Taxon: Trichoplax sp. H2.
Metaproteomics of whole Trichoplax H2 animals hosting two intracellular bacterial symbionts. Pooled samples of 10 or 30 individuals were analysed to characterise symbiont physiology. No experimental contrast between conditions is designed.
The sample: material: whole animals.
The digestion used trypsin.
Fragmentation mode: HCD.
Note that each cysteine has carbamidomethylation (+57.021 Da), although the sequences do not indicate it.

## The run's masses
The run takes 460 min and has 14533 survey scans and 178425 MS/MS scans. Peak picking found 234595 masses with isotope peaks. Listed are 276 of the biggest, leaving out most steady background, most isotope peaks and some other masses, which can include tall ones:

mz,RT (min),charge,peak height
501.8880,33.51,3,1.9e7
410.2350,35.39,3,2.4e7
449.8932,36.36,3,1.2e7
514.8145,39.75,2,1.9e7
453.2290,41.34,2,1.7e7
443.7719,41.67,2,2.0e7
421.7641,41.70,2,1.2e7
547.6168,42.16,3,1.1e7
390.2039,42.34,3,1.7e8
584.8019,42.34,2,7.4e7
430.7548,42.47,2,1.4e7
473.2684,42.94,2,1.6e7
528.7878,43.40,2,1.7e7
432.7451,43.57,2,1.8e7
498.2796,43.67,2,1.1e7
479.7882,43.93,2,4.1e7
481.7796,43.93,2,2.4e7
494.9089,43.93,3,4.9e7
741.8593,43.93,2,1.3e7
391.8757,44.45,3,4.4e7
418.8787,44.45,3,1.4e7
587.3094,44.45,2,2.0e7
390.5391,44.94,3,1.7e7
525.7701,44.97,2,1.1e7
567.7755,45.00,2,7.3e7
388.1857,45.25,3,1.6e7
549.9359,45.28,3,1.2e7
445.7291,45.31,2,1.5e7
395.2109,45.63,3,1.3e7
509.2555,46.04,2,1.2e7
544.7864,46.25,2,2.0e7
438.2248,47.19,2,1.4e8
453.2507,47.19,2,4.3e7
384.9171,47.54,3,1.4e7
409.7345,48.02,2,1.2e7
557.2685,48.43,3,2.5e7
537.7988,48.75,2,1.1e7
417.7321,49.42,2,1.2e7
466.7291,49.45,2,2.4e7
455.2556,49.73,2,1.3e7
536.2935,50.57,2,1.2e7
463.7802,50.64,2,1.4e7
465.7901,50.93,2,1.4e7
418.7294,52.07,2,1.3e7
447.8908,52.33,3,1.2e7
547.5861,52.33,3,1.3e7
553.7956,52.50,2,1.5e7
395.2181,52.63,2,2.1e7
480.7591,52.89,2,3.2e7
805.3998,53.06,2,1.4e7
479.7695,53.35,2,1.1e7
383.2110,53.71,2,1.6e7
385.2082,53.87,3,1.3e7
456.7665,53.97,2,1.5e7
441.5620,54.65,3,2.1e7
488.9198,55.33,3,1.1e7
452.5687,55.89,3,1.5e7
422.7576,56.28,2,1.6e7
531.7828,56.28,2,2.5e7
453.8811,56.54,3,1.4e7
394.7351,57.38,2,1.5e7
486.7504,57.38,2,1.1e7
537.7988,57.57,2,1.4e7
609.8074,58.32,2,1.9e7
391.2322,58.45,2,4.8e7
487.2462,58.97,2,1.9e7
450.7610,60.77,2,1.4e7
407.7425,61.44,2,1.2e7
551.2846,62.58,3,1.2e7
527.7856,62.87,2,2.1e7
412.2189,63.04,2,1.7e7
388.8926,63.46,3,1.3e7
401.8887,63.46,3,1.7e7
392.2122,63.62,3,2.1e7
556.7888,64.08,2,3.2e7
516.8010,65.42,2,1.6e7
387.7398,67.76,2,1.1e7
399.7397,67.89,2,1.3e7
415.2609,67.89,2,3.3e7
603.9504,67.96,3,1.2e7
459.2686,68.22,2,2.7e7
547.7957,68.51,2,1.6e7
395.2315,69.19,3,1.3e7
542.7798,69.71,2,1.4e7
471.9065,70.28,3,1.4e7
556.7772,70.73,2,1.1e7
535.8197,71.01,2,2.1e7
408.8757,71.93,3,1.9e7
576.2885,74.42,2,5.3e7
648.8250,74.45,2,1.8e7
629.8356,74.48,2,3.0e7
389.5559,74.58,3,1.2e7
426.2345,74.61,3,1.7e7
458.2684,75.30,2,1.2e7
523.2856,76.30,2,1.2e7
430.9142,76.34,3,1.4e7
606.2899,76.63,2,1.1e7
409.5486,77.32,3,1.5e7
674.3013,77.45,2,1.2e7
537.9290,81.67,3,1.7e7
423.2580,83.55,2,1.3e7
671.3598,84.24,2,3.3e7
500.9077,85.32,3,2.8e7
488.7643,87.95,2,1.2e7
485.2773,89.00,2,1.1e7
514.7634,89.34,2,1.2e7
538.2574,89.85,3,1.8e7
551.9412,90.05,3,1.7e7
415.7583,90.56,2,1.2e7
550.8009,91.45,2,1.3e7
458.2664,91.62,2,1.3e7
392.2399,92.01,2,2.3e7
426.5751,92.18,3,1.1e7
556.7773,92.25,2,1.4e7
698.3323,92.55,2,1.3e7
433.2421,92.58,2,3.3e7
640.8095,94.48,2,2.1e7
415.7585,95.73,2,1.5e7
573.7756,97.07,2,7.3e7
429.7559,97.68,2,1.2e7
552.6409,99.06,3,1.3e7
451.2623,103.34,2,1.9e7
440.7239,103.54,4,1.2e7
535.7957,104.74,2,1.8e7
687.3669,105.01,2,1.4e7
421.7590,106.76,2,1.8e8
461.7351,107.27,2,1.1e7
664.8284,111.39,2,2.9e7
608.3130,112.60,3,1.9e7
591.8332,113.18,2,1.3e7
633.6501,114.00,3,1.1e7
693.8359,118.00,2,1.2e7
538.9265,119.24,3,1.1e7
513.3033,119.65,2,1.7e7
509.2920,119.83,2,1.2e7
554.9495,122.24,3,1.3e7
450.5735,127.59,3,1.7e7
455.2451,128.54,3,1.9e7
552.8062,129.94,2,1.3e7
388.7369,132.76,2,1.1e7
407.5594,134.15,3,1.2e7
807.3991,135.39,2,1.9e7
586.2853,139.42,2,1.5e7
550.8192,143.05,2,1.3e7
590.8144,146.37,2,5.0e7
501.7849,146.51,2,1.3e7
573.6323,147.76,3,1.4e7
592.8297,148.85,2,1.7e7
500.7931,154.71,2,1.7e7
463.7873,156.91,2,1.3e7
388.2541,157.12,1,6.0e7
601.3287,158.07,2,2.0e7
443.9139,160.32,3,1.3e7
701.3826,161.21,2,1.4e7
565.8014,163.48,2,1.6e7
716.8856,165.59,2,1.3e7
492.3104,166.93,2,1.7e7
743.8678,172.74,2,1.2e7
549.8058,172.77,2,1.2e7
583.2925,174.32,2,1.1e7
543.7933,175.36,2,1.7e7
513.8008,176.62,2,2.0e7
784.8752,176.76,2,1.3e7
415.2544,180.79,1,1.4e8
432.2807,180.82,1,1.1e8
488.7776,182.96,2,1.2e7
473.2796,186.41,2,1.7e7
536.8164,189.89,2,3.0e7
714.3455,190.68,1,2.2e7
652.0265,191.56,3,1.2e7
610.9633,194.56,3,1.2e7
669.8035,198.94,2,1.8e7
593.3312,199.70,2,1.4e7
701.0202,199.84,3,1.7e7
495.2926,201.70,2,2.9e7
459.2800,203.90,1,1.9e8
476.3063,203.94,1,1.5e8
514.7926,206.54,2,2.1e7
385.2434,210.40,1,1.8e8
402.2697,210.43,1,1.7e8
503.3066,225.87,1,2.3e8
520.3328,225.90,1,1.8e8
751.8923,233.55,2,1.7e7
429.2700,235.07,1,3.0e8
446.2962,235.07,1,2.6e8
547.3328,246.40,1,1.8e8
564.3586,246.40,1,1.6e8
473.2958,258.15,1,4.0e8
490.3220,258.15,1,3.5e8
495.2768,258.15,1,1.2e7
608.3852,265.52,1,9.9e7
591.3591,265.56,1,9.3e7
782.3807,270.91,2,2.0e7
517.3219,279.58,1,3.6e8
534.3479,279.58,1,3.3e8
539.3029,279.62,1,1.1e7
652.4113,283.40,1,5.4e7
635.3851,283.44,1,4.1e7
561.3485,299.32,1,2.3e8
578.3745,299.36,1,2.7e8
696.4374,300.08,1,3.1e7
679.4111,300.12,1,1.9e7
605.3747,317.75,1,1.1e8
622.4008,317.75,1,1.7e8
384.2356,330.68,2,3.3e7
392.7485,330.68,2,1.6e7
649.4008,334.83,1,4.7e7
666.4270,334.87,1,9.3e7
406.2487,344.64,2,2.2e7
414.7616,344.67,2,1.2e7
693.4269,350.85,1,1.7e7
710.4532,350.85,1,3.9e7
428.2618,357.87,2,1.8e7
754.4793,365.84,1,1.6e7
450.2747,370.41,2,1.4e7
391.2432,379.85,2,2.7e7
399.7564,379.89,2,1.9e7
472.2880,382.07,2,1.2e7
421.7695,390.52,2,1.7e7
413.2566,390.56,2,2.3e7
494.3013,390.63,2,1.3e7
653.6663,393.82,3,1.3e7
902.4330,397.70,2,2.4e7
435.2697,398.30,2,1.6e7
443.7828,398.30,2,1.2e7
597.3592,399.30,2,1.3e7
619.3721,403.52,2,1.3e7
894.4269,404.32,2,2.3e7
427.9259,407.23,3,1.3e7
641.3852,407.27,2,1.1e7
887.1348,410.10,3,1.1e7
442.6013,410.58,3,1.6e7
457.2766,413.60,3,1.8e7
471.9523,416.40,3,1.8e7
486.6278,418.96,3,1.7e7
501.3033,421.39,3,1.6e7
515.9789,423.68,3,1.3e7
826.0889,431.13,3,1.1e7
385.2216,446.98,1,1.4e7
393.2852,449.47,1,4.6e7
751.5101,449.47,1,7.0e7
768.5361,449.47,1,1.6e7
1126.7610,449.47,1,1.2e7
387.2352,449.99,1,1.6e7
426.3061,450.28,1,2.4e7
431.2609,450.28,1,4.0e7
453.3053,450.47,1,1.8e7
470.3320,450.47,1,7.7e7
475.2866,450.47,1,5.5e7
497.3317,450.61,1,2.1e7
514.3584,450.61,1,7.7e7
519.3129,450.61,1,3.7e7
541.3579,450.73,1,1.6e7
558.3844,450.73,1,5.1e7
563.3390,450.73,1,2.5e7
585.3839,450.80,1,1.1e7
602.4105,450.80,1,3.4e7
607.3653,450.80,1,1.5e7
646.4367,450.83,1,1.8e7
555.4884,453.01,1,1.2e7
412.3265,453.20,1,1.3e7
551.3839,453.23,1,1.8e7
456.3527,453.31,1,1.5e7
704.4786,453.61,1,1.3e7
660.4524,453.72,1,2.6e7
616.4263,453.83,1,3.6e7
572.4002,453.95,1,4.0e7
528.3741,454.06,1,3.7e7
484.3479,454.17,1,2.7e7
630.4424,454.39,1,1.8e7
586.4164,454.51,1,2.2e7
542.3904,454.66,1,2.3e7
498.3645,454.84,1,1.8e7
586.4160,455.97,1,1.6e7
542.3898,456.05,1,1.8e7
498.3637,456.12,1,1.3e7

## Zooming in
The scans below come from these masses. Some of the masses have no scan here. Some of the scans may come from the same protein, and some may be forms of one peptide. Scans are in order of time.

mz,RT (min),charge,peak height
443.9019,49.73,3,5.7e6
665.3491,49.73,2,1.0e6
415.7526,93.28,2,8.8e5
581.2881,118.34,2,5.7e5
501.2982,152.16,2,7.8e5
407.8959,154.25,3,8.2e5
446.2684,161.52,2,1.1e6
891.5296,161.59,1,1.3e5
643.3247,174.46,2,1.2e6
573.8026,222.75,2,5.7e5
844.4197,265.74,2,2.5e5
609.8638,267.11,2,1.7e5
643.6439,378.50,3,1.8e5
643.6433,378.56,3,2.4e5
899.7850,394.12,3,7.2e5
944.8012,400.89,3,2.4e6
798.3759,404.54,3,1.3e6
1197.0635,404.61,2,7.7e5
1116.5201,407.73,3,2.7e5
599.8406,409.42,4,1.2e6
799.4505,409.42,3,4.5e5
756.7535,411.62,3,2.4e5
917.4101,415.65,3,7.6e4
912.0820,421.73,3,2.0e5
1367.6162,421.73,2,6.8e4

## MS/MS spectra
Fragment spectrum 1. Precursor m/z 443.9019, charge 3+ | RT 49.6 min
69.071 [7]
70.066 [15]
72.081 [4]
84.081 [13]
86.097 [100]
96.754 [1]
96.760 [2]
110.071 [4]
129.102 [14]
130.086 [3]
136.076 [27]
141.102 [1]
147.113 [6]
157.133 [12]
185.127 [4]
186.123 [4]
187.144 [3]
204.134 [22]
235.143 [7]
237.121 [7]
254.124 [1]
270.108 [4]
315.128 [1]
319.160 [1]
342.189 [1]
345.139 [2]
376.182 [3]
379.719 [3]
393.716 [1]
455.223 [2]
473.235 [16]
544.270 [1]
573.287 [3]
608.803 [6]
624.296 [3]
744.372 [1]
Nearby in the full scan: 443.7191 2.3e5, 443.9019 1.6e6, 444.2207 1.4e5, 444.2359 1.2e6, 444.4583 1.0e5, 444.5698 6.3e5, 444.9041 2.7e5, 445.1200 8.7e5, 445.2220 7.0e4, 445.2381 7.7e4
Ions assigned: imm. P (70.066); imm. K-NH3 (84.081); imm. L/I (86.097); y1-H2O (129.102); y1-NH3 (130.086); imm. Y (136.076); y1 (147.113); a2 (157.133); b2 (185.127); y2-H2O (186.123); y2 (204.134); y5^2 (237.121); int PGD (270.108); y3 (319.160); int ANR (342.189); y4 (376.182); b7^2 (393.716); y5-H2O (455.223); y5 (473.235); y6 (544.270); y11^2 (573.287); y12^2 (608.803)
Sequence: IANRPAYAPGDGK
Conf.: secure
Source protein: Alpha-actinin (TRIADDRAFT_37811, B3S0V2, Trichoplax adhaerens)

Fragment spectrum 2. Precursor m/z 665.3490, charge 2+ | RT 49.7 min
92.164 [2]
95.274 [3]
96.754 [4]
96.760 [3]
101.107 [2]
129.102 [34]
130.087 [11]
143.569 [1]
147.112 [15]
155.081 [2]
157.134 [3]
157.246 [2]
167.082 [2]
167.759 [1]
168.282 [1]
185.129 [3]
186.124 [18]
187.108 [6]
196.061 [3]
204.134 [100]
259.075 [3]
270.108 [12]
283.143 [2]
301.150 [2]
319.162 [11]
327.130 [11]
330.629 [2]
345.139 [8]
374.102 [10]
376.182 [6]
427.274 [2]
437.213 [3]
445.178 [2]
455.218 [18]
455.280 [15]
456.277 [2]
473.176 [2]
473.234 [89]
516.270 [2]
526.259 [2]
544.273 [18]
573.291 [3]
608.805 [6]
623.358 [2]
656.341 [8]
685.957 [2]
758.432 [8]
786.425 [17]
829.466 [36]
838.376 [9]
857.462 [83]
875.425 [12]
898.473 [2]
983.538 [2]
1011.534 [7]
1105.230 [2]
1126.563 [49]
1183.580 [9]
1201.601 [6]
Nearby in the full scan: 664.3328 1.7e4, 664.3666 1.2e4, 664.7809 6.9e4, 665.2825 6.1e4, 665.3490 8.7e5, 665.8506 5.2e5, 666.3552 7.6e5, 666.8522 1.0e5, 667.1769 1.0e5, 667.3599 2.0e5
Same neutral mass as scan 1, at another charge and at about the same time. Recurring here: scan 1's y1, y2, y3, y4, y5, y6, y11^2 and y12^2.
Ions assigned: imm. K (101.107); y1-H2O (129.102); y1-NH3 (130.087); y1 (147.112); int PG (155.081); a2 (157.134); b2 (185.129); y2-H2O (186.124); y2-NH3 (187.108); y2 (204.134); int PGD (270.108); y3-H2O (301.150); y3 (319.162); int PGDG (327.130); y4 (376.182); y5-H2O (455.218); y5 (473.234); y10^2 (516.270); y6-H2O (526.259); y6 (544.273); y11^2 (573.291); y12^2 (608.805); b6 (623.358); parent-H2O^2 (656.341); a7 (758.432); b7 (786.425); a8 (829.466); b8 (857.462); y9 (875.425); a10 (983.538); b10 (1011.534); b11 (1126.563); b12 (1183.580)
Sequence: IANRPAYAPGDGK
Conf.: secure
Source protein: Alpha-actinin (TRIADDRAFT_37811, B3S0V2, Trichoplax adhaerens)

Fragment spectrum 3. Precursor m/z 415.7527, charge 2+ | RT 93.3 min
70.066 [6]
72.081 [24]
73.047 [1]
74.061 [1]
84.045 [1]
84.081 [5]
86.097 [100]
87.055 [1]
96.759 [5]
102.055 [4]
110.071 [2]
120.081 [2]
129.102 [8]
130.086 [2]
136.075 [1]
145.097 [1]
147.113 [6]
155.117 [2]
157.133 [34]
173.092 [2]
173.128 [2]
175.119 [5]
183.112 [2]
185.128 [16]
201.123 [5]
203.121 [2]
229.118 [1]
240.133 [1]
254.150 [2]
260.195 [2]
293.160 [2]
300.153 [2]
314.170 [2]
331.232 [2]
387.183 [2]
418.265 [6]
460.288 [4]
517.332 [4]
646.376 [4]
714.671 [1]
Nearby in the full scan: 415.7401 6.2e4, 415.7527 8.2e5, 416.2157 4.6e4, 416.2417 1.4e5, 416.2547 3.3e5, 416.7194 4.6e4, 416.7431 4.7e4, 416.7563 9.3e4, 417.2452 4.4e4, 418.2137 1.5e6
Ions assigned: imm. V (72.081); imm. E-H2O (84.045); imm. K-NH3 (84.081); imm. L/I (86.097); imm. E (102.055); y1-H2O (129.102); y1-NH3 (130.086); y1 (147.113); a2 (157.133); b2 (185.128); y4-NH3^2 (201.123); int EV (229.118); y2 (260.195); int AEV (300.153); b3 (314.170); y3 (331.232); int AEVS (387.183); y4 (418.265); y5 (517.332); y6 (646.376)
Sequence: LAEVSALK
Conf.: secure
Source protein: Alpha-actinin (TRIADDRAFT_37811, B3S0V2, Trichoplax adhaerens)

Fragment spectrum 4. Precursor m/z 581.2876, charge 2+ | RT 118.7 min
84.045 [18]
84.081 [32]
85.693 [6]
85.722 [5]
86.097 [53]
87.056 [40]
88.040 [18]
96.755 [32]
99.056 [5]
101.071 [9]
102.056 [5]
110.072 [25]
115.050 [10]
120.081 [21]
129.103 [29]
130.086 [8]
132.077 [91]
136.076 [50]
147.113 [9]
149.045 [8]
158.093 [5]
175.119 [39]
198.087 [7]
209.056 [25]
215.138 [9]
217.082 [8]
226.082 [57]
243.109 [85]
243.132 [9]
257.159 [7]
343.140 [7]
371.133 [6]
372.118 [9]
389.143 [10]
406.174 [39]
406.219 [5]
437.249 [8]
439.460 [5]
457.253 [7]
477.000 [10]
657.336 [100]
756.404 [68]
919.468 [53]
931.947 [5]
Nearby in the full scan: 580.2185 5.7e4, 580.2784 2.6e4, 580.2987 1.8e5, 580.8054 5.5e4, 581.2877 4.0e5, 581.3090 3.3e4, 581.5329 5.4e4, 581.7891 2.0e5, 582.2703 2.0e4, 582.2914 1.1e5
Ions assigned: imm. Q-NH3 (84.045); a1 (87.056); imm. Q (101.071); imm. Y (136.076); y1-NH3 (158.093); y1 (175.119); b2-NH3 (226.082); b2 (243.109); y2-NH3 (257.159); b3-NH3 (389.143); b3 (406.174); y3 (437.249); y5 (657.336); y6 (756.404); y7 (919.468)
Sequence: NQYVGYYVR
Conf.: secure
Source protein: Alpha-actinin (TRIADDRAFT_37811, B3S0V2, Trichoplax adhaerens)

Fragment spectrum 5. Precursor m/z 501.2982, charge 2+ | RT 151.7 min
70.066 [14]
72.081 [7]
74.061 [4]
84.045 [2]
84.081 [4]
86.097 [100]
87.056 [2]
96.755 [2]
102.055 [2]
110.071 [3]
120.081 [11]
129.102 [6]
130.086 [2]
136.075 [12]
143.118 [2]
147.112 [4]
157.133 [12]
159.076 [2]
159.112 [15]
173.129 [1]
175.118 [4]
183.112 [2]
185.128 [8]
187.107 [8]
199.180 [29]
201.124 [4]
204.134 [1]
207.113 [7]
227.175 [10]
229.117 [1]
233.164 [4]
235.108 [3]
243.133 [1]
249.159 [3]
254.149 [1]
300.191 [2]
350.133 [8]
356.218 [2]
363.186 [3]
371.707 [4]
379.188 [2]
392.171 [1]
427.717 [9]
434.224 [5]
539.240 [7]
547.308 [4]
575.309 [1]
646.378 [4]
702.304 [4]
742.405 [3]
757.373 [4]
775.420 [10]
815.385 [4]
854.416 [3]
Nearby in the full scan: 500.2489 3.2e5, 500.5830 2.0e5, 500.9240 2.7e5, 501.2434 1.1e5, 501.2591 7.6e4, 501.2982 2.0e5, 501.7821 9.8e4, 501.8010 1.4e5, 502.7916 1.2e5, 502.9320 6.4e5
Ions assigned: imm. V (72.081); imm. E-H2O (84.045); imm. K-NH3 (84.081); imm. L/I (86.097); imm. E (102.055); y1-H2O (129.102); y1-NH3 (130.086); y1 (147.112); int IA-CO (157.133); int AS (159.076); int IA (185.128); a2 (199.180); int EV-CO (201.124); b2 (227.175); int EV (229.117); int LE (243.133); b3 (356.218); y3 (363.186); y4 (434.224); y5 (547.308); y6 (646.378); y7 (775.420)
Sequence: LLEVIASEK
Conf.: secure
Source protein: Alpha-actinin (TRIADDRAFT_37811, B3S0V2, Trichoplax adhaerens)

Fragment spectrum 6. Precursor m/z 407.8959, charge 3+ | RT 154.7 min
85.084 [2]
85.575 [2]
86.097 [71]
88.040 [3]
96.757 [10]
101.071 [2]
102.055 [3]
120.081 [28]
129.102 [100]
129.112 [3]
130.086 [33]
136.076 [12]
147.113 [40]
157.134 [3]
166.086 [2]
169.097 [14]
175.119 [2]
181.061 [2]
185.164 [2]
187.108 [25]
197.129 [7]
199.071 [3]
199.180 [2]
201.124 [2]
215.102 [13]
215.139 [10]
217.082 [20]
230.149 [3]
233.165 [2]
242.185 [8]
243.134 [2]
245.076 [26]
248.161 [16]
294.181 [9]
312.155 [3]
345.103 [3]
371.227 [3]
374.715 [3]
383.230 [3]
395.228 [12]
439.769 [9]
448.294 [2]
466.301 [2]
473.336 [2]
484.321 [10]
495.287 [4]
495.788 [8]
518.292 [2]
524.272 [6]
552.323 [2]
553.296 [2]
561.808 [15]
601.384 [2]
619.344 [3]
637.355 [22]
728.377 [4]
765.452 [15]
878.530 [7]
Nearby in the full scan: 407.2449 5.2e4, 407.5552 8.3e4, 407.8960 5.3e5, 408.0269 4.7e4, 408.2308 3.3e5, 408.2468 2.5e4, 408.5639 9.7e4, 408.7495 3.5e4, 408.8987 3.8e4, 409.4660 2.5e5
Ions assigned: imm. L/I (86.097); imm. D (88.040); imm. E (102.055); imm. F (120.081); y1-H2O (129.102); y1-NH3 (130.086); y1 (147.113); a2 (187.108); b2 (215.102); int EL-CO (215.139); int DE-CO (217.082); y2-H2O (230.149); int LK (242.185); int EL (243.134); int DE (245.076); y2 (248.161); int ELK (371.227); y6-NH3^2 (374.715); y6^2 (383.230); y3 (395.228); y7^2 (439.769); y8-H2O^2 (495.287); y4 (524.272); y9-NH3^2 (553.296); y9^2 (561.808); y5-H2O (619.344); y5 (637.355); y6 (765.452); y7 (878.530)
Sequence: VDELKLEFTK
Conf.: secure
Source protein: Alpha-actinin (TRIADDRAFT_37811, B3S0V2, Trichoplax adhaerens)

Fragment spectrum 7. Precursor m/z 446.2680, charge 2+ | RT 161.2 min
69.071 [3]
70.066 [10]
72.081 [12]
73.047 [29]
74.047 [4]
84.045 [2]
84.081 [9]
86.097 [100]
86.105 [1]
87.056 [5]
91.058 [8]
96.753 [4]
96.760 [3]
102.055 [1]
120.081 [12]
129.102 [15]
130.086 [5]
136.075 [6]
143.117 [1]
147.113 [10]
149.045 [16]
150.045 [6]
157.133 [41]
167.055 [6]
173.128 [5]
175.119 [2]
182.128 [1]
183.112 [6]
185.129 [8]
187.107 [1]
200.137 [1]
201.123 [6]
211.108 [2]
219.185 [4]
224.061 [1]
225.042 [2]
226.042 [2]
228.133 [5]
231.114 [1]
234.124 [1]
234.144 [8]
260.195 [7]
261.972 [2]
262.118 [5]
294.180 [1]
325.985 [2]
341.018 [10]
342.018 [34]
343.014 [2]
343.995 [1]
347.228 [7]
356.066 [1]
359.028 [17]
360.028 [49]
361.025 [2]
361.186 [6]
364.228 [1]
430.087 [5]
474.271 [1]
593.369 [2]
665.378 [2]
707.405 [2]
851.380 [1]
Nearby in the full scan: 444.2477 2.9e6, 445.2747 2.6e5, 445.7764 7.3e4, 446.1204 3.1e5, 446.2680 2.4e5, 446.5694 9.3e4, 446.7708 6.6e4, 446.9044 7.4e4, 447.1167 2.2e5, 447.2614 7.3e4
Ions assigned: imm. V (72.081); imm. K-NH3 (84.081); imm. L/I (86.097); imm. N (87.056); imm. F (120.081); y1-H2O (129.102); y1-NH3 (130.086); y1 (147.113); a2 (157.133); b2 (185.129); y2 (234.144); y3 (347.228); int NFV (361.186); int LNFV (474.271); y5 (593.369); y6 (707.405)
Sequence: ALNFVISK
Conf.: secure
Source protein: Alpha-actinin (TRIADDRAFT_37811, B3S0V2, Trichoplax adhaerens)

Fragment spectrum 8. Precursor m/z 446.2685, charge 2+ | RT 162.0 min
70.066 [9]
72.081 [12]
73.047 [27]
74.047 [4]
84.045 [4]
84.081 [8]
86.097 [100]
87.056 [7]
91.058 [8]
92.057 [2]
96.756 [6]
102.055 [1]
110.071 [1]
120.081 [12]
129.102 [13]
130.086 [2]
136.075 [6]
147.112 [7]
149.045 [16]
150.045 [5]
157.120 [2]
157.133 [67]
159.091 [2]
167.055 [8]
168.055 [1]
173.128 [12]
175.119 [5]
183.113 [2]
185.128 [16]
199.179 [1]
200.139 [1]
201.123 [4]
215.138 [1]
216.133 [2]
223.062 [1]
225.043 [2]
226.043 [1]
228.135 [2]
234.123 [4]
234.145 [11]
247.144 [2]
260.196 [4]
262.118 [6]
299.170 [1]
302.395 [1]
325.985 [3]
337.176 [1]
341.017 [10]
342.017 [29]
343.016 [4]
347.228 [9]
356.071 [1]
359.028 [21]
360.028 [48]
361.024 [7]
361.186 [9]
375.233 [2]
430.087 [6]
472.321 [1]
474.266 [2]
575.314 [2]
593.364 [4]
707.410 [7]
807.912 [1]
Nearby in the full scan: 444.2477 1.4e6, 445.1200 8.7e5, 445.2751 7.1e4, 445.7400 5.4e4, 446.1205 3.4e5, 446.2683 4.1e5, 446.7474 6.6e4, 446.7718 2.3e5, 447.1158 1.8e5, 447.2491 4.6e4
Same precursor as scan 7. The peaks in common include that scan's b2, y1, y2, y3, y5 and y6.
Ions assigned: imm. V (72.081); imm. K-NH3 (84.081); imm. L/I (86.097); imm. N (87.056); imm. F (120.081); y1-H2O (129.102); y1-NH3 (130.086); y1 (147.112); a2 (157.133); int IS-CO (173.128); int IS-H2O (183.113); b2 (185.128); int LN-CO (200.139); int IS (201.123); y4-NH3^2 (215.138); y2-H2O (216.133); int LN (228.135); int NF-CO (234.123); y2 (234.145); int FV (247.144); int NF (262.118); b3 (299.170); y3 (347.228); int NFV (361.186); int LNFV (474.266); y5 (593.364); y6 (707.410)
Sequence: ALNFVISK
Conf.: secure
Source protein: Alpha-actinin (TRIADDRAFT_37811, B3S0V2, Trichoplax adhaerens)

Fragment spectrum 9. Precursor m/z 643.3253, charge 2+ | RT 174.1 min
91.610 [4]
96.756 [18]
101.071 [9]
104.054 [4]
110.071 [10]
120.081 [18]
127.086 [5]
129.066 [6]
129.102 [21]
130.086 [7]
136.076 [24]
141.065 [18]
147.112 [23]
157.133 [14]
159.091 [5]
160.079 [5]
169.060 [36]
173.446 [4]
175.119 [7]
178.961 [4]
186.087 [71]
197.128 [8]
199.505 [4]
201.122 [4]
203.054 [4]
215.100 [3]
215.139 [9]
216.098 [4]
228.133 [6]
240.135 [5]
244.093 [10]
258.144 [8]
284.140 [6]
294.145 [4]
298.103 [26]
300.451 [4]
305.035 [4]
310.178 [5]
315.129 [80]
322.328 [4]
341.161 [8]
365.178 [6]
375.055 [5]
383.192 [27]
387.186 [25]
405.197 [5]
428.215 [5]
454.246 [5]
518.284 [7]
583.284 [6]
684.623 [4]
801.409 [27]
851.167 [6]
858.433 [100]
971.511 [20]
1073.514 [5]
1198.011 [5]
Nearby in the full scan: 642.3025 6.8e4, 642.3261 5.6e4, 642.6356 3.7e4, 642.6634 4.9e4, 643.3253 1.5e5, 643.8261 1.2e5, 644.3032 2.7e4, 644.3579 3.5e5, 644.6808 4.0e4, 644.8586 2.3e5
Ions assigned: y1-H2O (129.102); y1-NH3 (130.086); y1 (147.112); imm. W (159.091); b2-NH3 (169.060); b2 (186.087); int NE-CO (216.098); int NE (244.093); y2-H2O (258.144); int PW (284.140); b3-NH3 (298.103); b3 (315.129); int GPW (341.161); y3-H2O (387.186); y3 (405.197); b4 (428.215); int IGPW (454.246); y4 (518.284); y6 (801.409); y7 (858.433); y8 (971.511)
Sequence: ANEIGPWIEEK
Conf.: secure
Source protein: Alpha-actinin (TRIADDRAFT_37811, B3S0V2, Trichoplax adhaerens)

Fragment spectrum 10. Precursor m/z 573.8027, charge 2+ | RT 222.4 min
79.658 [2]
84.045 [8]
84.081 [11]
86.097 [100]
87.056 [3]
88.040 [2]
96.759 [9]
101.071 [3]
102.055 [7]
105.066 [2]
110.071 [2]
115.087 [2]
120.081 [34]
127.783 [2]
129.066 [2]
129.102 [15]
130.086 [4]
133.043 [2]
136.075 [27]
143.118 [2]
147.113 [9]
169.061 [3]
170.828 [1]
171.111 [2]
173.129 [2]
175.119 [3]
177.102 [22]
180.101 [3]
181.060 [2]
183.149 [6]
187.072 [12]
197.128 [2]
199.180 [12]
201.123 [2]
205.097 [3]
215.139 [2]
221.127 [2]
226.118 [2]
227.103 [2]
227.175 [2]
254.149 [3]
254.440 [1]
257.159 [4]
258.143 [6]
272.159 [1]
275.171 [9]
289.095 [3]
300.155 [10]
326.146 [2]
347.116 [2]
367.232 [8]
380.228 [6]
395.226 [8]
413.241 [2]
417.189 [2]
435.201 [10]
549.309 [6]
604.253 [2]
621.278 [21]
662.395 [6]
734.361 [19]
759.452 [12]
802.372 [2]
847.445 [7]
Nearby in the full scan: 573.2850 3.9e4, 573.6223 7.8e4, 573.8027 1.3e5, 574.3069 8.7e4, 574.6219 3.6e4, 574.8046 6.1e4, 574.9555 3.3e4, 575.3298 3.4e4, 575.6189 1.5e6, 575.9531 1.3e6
Ions assigned: imm. E-H2O (84.045); imm. K-NH3 (84.081); imm. L/I (86.097); imm. Q (101.071); a1 (102.055); y1-H2O (129.102); y1-NH3 (130.086); imm. C(cam) (133.043); int GL-CO (143.118); y1 (147.113); b2-H2O (169.061); int GL (171.111); b2 (187.072); int LL-CO (199.180); int LL (227.175); y2-H2O (257.159); y2-NH3 (258.143); a3 (272.159); y2 (275.171); int CQ (289.095); b3 (300.155); int WC (347.116); b4-H2O (395.226); b4 (413.241); y3-H2O (417.189); y3 (435.201); y4-NH3 (604.253); y4 (621.278); y5 (734.361); y6 (847.445)
Sequence: EGLLLWCQK
Conf.: secure
Source protein: Alpha-actinin (TRIADDRAFT_37811, B3S0V2, Trichoplax adhaerens)

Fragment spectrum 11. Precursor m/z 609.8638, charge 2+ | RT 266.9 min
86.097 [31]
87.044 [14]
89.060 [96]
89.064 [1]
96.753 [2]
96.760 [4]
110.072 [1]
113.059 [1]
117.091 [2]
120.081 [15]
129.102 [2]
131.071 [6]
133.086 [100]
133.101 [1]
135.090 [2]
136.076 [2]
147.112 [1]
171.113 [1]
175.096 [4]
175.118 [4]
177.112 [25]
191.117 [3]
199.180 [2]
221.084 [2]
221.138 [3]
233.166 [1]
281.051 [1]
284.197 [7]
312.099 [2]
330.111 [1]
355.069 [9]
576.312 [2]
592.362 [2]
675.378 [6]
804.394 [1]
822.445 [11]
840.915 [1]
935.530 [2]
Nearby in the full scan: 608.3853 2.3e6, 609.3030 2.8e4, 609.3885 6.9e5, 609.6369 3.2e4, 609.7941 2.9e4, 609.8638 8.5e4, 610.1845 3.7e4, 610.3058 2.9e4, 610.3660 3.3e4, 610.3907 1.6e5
Ions assigned: imm. L/I (86.097); imm. F (120.081); b2 (171.113); y1 (175.118); b3 (284.197); y6 (675.378); y7 (822.445); y8 (935.530)
Sequence: LGIIFSALQTR
Conf.: secure
Source protein: Alpha-actinin (TRIADDRAFT_37811, B3S0V2, Trichoplax adhaerens)

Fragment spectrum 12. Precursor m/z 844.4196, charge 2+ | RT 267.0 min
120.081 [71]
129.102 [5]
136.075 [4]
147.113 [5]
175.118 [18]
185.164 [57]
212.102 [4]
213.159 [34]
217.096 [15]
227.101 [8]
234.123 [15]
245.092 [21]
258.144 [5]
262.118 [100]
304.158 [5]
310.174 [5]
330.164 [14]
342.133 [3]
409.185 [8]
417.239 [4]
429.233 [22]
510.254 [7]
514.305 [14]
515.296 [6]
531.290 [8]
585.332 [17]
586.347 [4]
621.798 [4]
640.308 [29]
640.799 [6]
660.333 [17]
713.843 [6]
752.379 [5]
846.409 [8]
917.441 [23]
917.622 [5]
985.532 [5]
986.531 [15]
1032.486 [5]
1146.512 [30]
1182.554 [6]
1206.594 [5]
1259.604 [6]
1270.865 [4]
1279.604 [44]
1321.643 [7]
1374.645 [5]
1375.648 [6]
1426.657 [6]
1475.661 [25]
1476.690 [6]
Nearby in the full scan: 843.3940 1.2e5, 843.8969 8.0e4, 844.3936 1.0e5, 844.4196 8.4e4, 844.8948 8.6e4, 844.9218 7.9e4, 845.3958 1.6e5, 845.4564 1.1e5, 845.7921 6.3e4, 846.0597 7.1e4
Ions assigned: y1 (175.118); a2 (185.164); b2 (213.159); y2 (304.158); int ITD (330.164); y3 (417.239); b4 (429.233); y4 (531.290); y10-NH3^2 (621.798); y5 (660.333); y6 (846.409); y7 (917.441); y8 (1032.486); y9 (1146.512); y10 (1259.604); y11 (1374.645); y11 13C (1375.648); y12 (1475.661)
Sequence: VITDINDAWENLER
Conf.: secure
Source protein: Alpha-actinin (TRIADDRAFT_37811, B3S0V2, Trichoplax adhaerens)
Likely co-fragmented peptide: FNFPEDSVEIYAEK (2+, m/z 844.39): y1 (147.113); b2 (262.118); b3 (409.185); y4 (510.254); y6 (752.379); y10 (1182.554); y11 (1279.604)

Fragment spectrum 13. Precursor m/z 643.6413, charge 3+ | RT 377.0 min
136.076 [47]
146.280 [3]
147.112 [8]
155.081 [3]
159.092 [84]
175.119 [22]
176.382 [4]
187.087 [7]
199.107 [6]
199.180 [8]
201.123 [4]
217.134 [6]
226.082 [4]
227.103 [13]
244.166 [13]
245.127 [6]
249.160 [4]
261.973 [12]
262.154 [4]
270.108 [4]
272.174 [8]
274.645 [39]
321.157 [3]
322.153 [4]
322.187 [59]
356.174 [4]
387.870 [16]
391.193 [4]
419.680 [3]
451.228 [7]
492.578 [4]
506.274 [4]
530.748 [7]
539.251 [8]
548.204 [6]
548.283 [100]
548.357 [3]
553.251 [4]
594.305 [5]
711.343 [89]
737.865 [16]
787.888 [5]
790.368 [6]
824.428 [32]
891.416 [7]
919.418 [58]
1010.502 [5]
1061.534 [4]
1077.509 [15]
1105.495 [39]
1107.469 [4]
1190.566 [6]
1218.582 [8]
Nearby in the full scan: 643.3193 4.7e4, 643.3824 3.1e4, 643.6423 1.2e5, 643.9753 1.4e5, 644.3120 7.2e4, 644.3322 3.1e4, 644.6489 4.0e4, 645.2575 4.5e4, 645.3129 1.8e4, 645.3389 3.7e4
Ions assigned: imm. Y (136.076); imm. W (159.092); y1 (175.119); int PE-CO (199.107); a2 (201.123); int PE (227.103); y4^2 (274.645); y2 (322.187); y5^2 (356.174); y3 (451.228); y4 (548.283); b8^2 (553.251); y5 (711.343); b6 (790.368); y6 (824.428); a7 (891.416); b7 (919.418); y7 (1010.502); b8 (1105.495); b9 (1218.582)
Sequence: VEREFEEWIYPEFR
Conf.: secure
Source protein: Alpha-actinin (TRIADDRAFT_37811, B3S0V2, Trichoplax adhaerens)

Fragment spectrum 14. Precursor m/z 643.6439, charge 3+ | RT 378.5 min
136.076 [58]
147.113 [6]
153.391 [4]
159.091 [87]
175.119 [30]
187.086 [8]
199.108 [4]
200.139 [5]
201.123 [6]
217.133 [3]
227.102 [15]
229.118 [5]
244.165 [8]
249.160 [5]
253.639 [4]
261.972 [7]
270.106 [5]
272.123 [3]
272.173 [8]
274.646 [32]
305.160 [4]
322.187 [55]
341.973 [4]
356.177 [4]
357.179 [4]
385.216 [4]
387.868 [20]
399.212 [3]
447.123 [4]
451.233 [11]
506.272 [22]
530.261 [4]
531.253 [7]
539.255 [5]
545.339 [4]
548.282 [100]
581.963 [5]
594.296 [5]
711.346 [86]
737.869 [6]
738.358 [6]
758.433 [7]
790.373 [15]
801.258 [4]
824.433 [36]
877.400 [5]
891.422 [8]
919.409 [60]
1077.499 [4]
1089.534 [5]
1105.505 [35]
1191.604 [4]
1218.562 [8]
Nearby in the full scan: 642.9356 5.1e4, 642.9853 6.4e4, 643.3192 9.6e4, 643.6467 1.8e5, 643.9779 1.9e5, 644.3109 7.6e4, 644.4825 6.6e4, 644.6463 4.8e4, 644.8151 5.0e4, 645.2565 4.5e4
Same precursor as scan 13, but 2 min later. Shared peaks include scan 13's y1, y2, y3, y4, y4^2, y5, y5^2 and y6.
Ions assigned: imm. Y (136.076); imm. W (159.091); y1 (175.119); int PE-CO (199.108); a2 (201.123); int PE (227.102); b2 (229.118); y4^2 (274.646); y2-NH3 (305.160); y2 (322.187); y5^2 (356.177); b3 (385.216); y3 (451.233); y4-NH3 (531.253); y4 (548.282); y5 (711.346); b6 (790.373); y6 (824.433); a7 (891.422); b7 (919.409); a8 (1077.499); b8 (1105.505); b9 (1218.562)
Sequence: VEREFEEWIYPEFR
Conf.: secure
Source protein: Alpha-actinin (TRIADDRAFT_37811, B3S0V2, Trichoplax adhaerens)

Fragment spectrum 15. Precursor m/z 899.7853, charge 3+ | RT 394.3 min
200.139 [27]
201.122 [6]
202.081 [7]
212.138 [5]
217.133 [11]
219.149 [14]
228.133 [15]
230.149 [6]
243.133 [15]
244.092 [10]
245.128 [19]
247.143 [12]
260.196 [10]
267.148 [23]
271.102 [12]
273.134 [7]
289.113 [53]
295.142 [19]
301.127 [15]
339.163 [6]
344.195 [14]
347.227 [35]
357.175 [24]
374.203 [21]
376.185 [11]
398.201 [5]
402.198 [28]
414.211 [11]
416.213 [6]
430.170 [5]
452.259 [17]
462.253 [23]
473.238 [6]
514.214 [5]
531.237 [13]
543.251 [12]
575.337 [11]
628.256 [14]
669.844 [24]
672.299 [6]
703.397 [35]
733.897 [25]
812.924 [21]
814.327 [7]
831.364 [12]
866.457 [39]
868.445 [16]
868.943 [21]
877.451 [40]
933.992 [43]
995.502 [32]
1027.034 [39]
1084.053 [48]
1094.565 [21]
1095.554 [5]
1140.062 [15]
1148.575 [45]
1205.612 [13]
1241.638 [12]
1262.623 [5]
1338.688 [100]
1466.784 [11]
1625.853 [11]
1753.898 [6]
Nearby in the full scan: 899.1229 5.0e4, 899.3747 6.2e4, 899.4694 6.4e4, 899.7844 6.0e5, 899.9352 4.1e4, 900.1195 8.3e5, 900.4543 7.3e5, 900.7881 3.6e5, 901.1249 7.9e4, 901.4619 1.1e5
Ions assigned: int NL-CO (200.139); int SL (201.122); int SN (202.081); int TK-H2O (212.138); int PF-CO (217.133); int FV-CO (219.149); int NL (228.133); int TK (230.149); int LE (243.133); int EN (244.092); int PF (245.128); int FV (247.143); y2 (260.196); b3-H2O (271.102); int NW-CO (273.134); b3 (289.113); int NW (301.127); int NLE-H2O (339.163); int PFV (344.195); y3 (347.227); int NLE (357.175); a4 (374.203); int FVE (376.185); b4 (402.198); int NWI (414.211); int EGTK (416.213); int ENW (430.170); y4 (462.253); int PFVE (473.238); b5-NH3 (514.214); b5 (531.237); int LENW (543.251); y5 (575.337); b6-NH3 (628.256); y12^2 (669.844); y7 (703.397); y13^2 (733.897); y15^2 (812.924); b7-NH3 (814.327); b7 (831.364); y8 (866.457); y16-H2O^2 (868.445); y16-NH3^2 (868.943); y16^2 (877.451); y17^2 (933.992); y9 (995.502); y18^2 (1027.034); y19^2 (1084.053); y10 (1094.565); y20-NH3^2 (1140.062); y20^2 (1148.575); y11 (1241.638); y12 (1338.688); y13 (1466.784); y16 (1753.898)
Sequence: SSNLENWIEGTKPFVEYGAIDSLK
Conf.: secure
Source protein: Alpha-actinin (TRIADDRAFT_37811, B3S0V2, Trichoplax adhaerens)

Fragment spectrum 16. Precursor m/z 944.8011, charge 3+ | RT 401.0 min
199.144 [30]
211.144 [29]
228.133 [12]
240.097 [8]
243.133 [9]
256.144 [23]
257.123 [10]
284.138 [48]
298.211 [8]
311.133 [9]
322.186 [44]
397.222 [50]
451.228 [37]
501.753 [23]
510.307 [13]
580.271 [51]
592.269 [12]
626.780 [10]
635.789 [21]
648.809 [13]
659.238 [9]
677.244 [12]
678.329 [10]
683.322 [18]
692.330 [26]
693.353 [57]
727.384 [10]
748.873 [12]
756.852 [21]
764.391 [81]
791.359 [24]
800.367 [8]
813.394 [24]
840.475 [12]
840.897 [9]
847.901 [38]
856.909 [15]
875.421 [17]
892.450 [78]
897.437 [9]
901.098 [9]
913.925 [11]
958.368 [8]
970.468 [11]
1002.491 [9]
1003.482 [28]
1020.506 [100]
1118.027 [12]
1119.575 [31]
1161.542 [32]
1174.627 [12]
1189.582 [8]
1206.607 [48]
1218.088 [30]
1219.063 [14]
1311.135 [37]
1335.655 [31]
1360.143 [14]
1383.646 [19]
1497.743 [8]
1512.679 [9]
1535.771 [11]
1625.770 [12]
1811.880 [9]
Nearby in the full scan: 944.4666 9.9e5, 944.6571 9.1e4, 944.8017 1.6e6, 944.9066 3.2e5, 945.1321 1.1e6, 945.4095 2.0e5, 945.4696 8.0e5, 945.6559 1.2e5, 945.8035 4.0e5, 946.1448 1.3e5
Ions assigned: b2 (211.144); int VQ (228.133); int IE (243.133); int PW-CO (256.144); int QQ (257.123); int PW (284.138); y2 (322.186); b3 (397.222); y3 (451.228); y8-H2O^2 (501.753); b4 (510.307); y4 (580.271); b11^2 (648.809); b12-H2O^2 (683.322); b12^2 (692.330); y5 (693.353); int PWLSSR (727.384); b13^2 (748.873); y6 (764.391); b14^2 (813.394); b7 (840.475); b15-H2O^2 (847.901); b15^2 (856.909); y7-NH3 (875.421); y7 (892.450); b16-H2O^2 (897.437); b17^2 (970.468); y8-H2O (1002.491); y8-NH3 (1003.482); y8 (1020.506); y19^2 (1118.027); y9 (1119.575); y20^2 (1161.542); y10-NH3 (1189.582); y10 (1206.607); y21^2 (1218.088); y22^2 (1311.135); y11 (1335.655); b12 (1383.646); y13 (1535.771); b14 (1625.770); b16 (1811.880)
Sequence: IPWLSSRPEDDSIESVQQALEEFR at M+1
Conf.: secure
Source protein: Alpha-actinin (TRIADDRAFT_37811, B3S0V2, Trichoplax adhaerens)

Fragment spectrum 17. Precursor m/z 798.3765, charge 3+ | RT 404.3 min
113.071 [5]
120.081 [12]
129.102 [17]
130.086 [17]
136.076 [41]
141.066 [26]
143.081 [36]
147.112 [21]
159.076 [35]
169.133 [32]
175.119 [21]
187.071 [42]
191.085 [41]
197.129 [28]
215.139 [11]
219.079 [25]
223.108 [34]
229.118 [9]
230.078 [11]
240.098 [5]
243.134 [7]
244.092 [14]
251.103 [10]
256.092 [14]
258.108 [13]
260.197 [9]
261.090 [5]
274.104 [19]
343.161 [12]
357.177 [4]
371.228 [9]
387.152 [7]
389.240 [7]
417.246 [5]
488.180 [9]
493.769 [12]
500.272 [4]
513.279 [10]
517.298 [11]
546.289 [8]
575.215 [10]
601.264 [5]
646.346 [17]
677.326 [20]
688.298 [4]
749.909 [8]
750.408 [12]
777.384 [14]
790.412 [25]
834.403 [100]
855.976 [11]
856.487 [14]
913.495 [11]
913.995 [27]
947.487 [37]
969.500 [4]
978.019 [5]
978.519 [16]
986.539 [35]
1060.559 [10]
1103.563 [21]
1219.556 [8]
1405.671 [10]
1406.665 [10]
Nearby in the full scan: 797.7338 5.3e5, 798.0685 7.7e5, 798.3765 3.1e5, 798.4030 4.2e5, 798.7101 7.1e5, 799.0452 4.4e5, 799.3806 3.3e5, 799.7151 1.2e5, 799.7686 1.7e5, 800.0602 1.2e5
Ions assigned: y1-H2O (129.102); y1-NH3 (130.086); y1 (147.112); a2 (191.085); b2 (219.079); y2 (260.197); int LDN (343.161); int DQL (357.177); y3-H2O (371.228); int EQE (387.152); y3 (389.240); b5-H2O (488.180); y4-NH3 (500.272); y4 (517.298); b6-H2O (601.264); y5 (646.346); y6 (777.384); y7 (834.403); y8 (947.487); y9 (1060.559)
Sequence: SMEGTLEDQLDNLLGMEQEIK
Conf.: secure
Source protein: Alpha-actinin (TRIADDRAFT_37811, B3S0V2, Trichoplax adhaerens)
Likely co-fragmented peptide: GESYEDLVNRLEPVIMELER (3+, m/z 797.73): y1 (175.119); b2 (187.071); b3 (274.104); y3 (417.246); y4 (546.289); y5 (677.326); y6 (790.412); y8 (986.539)

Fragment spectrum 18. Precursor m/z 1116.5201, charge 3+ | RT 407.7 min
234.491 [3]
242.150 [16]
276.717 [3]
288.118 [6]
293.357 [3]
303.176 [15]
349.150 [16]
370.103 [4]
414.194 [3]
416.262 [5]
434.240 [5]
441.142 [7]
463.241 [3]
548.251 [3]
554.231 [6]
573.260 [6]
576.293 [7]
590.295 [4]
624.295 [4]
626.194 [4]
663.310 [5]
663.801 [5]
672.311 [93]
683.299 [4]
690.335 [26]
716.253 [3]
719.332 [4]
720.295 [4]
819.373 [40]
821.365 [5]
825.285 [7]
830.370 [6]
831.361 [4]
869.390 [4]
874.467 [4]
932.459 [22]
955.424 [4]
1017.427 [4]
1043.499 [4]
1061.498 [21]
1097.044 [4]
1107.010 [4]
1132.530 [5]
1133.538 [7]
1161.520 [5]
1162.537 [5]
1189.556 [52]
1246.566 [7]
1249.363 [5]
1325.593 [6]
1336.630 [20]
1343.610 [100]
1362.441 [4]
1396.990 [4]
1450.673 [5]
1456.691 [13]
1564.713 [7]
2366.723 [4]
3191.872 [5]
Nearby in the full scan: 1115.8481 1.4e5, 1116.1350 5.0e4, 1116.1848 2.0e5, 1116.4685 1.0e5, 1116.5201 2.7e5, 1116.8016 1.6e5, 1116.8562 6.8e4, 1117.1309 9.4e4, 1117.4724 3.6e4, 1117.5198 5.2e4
Ions assigned: int LQ (242.150); int DTA (288.118); y2 (303.176); b3 (349.150); y3 (416.262); b5-NH3 (573.260); y4 (576.293); b5 (590.295); y5 (690.335); b6 (719.332); y6 (819.373); b7-H2O (830.370); b7-NH3 (831.361); y7 (932.459); b8-NH3 (1017.427); y8-H2O (1043.499); y8 (1061.498); y9 (1132.530); y9 13C (1133.538); y10 (1189.556); b10 (1325.593); y11 (1336.630); y12 (1450.673); y13 (1564.713)
Sequence: FSNLQQ[+0.9840]EWQYLGDTANNFGAEIENCLQR at M+1
Conf.: uncertain
Also possible: FSNLQQEWQYLGDTANNFGAEIENCLQR at M+2 (outside chance); FSNLQ[+0.9840]QEWQYLGDTANNFGAEIENCLQR at M+1 (outside chance)
Source protein: Alpha-actinin (TRIADDRAFT_37811, B3S0V2, Trichoplax adhaerens)

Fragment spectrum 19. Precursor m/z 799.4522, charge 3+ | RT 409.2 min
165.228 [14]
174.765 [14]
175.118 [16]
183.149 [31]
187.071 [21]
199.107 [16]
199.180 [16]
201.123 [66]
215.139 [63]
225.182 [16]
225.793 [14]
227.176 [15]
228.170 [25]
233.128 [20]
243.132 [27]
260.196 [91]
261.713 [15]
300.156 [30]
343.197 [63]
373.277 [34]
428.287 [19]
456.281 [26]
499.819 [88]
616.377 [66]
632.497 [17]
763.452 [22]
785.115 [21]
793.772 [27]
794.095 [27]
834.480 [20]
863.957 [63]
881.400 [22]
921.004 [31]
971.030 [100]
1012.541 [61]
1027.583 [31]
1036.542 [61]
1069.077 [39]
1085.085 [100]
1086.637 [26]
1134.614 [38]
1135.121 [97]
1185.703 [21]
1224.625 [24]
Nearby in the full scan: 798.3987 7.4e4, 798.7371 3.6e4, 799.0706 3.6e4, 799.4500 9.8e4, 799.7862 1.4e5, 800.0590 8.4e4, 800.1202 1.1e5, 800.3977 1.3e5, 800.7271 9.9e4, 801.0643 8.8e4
Ions assigned: int LI-CO (199.180); int IT (215.139); int LI (227.176); b2 (228.170); int EI (243.132); y2 (260.196); b3 (343.197); y3 (373.277); a4 (428.287); b4 (456.281); y9^2 (499.819); parent-NH3^3 (793.772); y15^2 (863.957); y17^2 (971.030); b18^2 (1012.541); y18^2 (1027.583); b19^2 (1069.077); y19^2 (1085.085); y20^2 (1134.614); y20^2 13C (1135.121)
Sequence: KVDITINEIEQDLRDGLALIK
Conf.: probable
Source protein: Alpha-actinin (TRIADDRAFT_37811, B3S0V2, Trichoplax adhaerens)

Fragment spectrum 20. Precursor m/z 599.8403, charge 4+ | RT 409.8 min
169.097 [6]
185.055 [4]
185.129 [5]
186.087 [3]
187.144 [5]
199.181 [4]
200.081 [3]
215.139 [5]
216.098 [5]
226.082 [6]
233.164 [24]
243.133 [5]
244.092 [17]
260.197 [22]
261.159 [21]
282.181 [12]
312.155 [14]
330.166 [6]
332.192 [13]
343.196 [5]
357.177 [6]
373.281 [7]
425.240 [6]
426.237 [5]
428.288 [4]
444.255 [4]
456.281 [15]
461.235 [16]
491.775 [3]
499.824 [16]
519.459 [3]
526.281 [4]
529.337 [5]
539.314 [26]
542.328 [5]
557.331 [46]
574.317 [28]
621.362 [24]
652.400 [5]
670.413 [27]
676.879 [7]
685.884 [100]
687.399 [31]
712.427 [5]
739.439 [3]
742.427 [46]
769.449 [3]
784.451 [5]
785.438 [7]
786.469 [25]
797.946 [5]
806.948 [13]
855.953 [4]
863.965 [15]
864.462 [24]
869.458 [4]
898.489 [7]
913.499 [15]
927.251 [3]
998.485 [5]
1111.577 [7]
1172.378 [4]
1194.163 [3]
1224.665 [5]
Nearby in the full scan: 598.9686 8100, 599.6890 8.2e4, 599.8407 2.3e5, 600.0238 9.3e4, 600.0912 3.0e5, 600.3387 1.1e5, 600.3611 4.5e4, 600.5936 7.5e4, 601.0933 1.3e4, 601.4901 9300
Same neutral mass as scan 19, in a different charge state. Recurring here: scan 19's b3, b4, y2, y3, y9^2 and y15^2.
Ions assigned: int LA (185.129); y3^2 (187.144); int IT (215.139); int NE-CO (216.098); int NE-H2O (226.082); int EI (243.133); int NE (244.092); y2 (260.197); int DIT-H2O (312.155); int DIT (330.166); b3 (343.196); int INE (357.177); y3 (373.281); a4 (428.288); b4 (456.281); y9^2 (499.824); a5 (529.337); b5-H2O (539.314); b5 (557.331); y11^2 (621.362); b6-H2O (652.400); b6 (670.413); y12-H2O^2 (676.879); y12^2 (685.884); y7-NH3 (712.427); y13^2 (742.427); b7 (784.451); y14-H2O^2 (797.946); y14^2 (806.948); y15^2 (863.965); y15^2 13C (864.462); b8 (913.499)
Sequence: KVDITINEIEQDLRDGLALIK
Conf.: secure
Source protein: Alpha-actinin (TRIADDRAFT_37811, B3S0V2, Trichoplax adhaerens)

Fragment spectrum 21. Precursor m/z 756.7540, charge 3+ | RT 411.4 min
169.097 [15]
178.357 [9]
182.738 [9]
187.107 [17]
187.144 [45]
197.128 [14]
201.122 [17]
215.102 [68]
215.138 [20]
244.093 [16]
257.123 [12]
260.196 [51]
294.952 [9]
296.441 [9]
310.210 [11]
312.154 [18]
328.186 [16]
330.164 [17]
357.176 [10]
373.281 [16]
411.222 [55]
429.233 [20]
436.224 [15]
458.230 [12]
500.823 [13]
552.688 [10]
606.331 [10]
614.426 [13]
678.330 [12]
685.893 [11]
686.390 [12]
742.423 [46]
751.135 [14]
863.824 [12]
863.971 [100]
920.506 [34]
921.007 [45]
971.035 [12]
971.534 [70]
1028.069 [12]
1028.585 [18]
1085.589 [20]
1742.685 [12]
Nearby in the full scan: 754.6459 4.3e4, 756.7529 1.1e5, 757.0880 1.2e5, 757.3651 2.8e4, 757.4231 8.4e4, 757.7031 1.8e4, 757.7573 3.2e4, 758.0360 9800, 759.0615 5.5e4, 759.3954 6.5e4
Compared with scan 20, the neutral mass is about 128.09 Da lighter. Recurring here: scan 20's y2, y3, y3^2, y13^2 and y15^2. Moved by the same mass: that scan's b3 to 215.102 (b2 here), b4 to 328.186 (b3 here), b5 to 429.233 (b4 here).
Ions assigned: a2 (187.107); y3^2 (187.144); int IT-H2O (197.128); b2 (215.102); int IT (215.138); int NE (244.093); y2 (260.196); int DIT-H2O (312.154); b3 (328.186); int DIT (330.164); int INE (357.176); y3 (373.281); b4-H2O (411.222); b4 (429.233); y6 (614.426); y13^2 (742.423); y15^2 (863.971); y16^2 (920.506); y16^2 13C (921.007); y17^2 (971.035)
Sequence: VDITINEIEQDLRDGLALIK
Conf.: probable
Source protein: Alpha-actinin (TRIADDRAFT_37811, B3S0V2, Trichoplax adhaerens)

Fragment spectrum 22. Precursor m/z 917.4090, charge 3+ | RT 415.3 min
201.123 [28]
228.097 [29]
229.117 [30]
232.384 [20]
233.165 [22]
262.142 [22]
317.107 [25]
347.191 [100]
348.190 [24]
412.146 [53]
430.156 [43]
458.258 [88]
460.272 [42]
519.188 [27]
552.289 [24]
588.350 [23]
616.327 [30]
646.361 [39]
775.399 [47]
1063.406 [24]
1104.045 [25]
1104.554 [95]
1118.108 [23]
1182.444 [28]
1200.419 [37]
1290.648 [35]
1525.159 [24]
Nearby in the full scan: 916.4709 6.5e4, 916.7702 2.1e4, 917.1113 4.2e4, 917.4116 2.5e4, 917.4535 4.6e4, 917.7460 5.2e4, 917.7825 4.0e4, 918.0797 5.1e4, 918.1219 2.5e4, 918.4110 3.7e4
Ions assigned: y3 (347.191); int FLS (348.190); y4 (460.272); b4 (519.188); y5 (646.361); y6 (775.399); b9 (1200.419); y11 (1290.648)
Sequence: NEQM[+15.9949]MEEYEFLSSDLLEWIAEK
Conf.: probable
Source protein: Alpha-actinin (TRIADDRAFT_37811, B3S0V2, Trichoplax adhaerens)

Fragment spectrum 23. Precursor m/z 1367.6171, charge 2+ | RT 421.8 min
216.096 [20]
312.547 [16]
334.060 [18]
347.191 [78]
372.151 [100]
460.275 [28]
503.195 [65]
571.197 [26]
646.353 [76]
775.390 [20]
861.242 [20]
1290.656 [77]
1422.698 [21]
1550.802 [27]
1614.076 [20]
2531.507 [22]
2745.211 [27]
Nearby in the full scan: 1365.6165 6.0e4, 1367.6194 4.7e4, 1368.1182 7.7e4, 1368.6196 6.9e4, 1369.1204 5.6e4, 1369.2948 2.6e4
Against scan 22, the neutral mass is about 15.99 Da lighter. Shared peaks include scan 22's y3, y4, y5, y6 and y11. Shifted by that mass: that scan's b4 to 503.195.
Ions assigned: a2 (216.096); y3 (347.191); b3 (372.151); y4 (460.275); b4 (503.195); y5 (646.353); y6 (775.390); y11 (1290.656); y13 (1550.802)
Sequence: NEQMMEEYEFLSSDLLEWIAEK
Conf.: probable
Source protein: Alpha-actinin (TRIADDRAFT_37811, B3S0V2, Trichoplax adhaerens)

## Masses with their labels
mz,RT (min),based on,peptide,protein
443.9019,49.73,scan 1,IANRPAYAPGDGK,Alpha-actinin (B3S0V2)
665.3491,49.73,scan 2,IANRPAYAPGDGK,Alpha-actinin (B3S0V2)
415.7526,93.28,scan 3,LAEVSALK,Alpha-actinin (B3S0V2)
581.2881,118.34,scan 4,NQYVGYYVR,Alpha-actinin (B3S0V2)
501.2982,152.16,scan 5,LLEVIASEK,Alpha-actinin (B3S0V2)
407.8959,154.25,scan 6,VDELKLEFTK,Alpha-actinin (B3S0V2)
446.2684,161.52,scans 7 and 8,ALNFVISK,Alpha-actinin (B3S0V2)
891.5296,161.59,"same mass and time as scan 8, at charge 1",ALNFVISK,Alpha-actinin (B3S0V2)
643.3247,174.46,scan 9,ANEIGPWIEEK,Alpha-actinin (B3S0V2)
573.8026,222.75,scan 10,EGLLLWCQK,Alpha-actinin (B3S0V2)
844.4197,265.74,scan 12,VITDINDAWENLER,Alpha-actinin (B3S0V2)
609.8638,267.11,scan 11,LGIIFSALQTR,Alpha-actinin (B3S0V2)
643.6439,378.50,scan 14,VEREFEEWIYPEFR,Alpha-actinin (B3S0V2)
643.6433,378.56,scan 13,VEREFEEWIYPEFR,Alpha-actinin (B3S0V2)
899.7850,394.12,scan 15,SSNLENWIEGTKPFVEYGAIDSLK,Alpha-actinin (B3S0V2)
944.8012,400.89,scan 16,IPWLSSRPEDDSIESVQQALEEFR at M+1,Alpha-actinin (B3S0V2)
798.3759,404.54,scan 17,SMEGTLEDQLDNLLGMEQEIK,Alpha-actinin (B3S0V2)
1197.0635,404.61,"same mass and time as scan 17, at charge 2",SMEGTLEDQLDNLLGMEQEIK,Alpha-actinin (B3S0V2)
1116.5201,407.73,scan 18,FSNLQQ[+0.9840]EWQYLGDTANNFGAEIENCLQR at M+1 (uncertain),Alpha-actinin (B3S0V2)
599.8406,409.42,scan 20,KVDITINEIEQDLRDGLALIK,Alpha-actinin (B3S0V2)
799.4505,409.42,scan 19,KVDITINEIEQDLRDGLALIK,Alpha-actinin (B3S0V2)
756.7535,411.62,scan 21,VDITINEIEQDLRDGLALIK,Alpha-actinin (B3S0V2)
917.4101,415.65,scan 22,NEQM[+15.9949]MEEYEFLSSDLLEWIAEK,Alpha-actinin (B3S0V2)
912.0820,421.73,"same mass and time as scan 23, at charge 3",NEQMMEEYEFLSSDLLEWIAEK,Alpha-actinin (B3S0V2)
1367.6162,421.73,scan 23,NEQMMEEYEFLSSDLLEWIAEK,Alpha-actinin (B3S0V2)

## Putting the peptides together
- Scans 1, 2, 3, 4, 5, 6, 7, 8, 9, 10, 11, 12, 13, 14, 15, 16, 17, 18, 19, 20, 21, 22 and 23: 18 peptides of Alpha-actinin (TRIADDRAFT_37811, B3S0V2, Trichoplax adhaerens). These scans cover residues 45-74, 94-101, 146-154, 268-313, 330-340, 343-383, 399-430, 472-499, 503-512 and 628-668 of its 880 residues.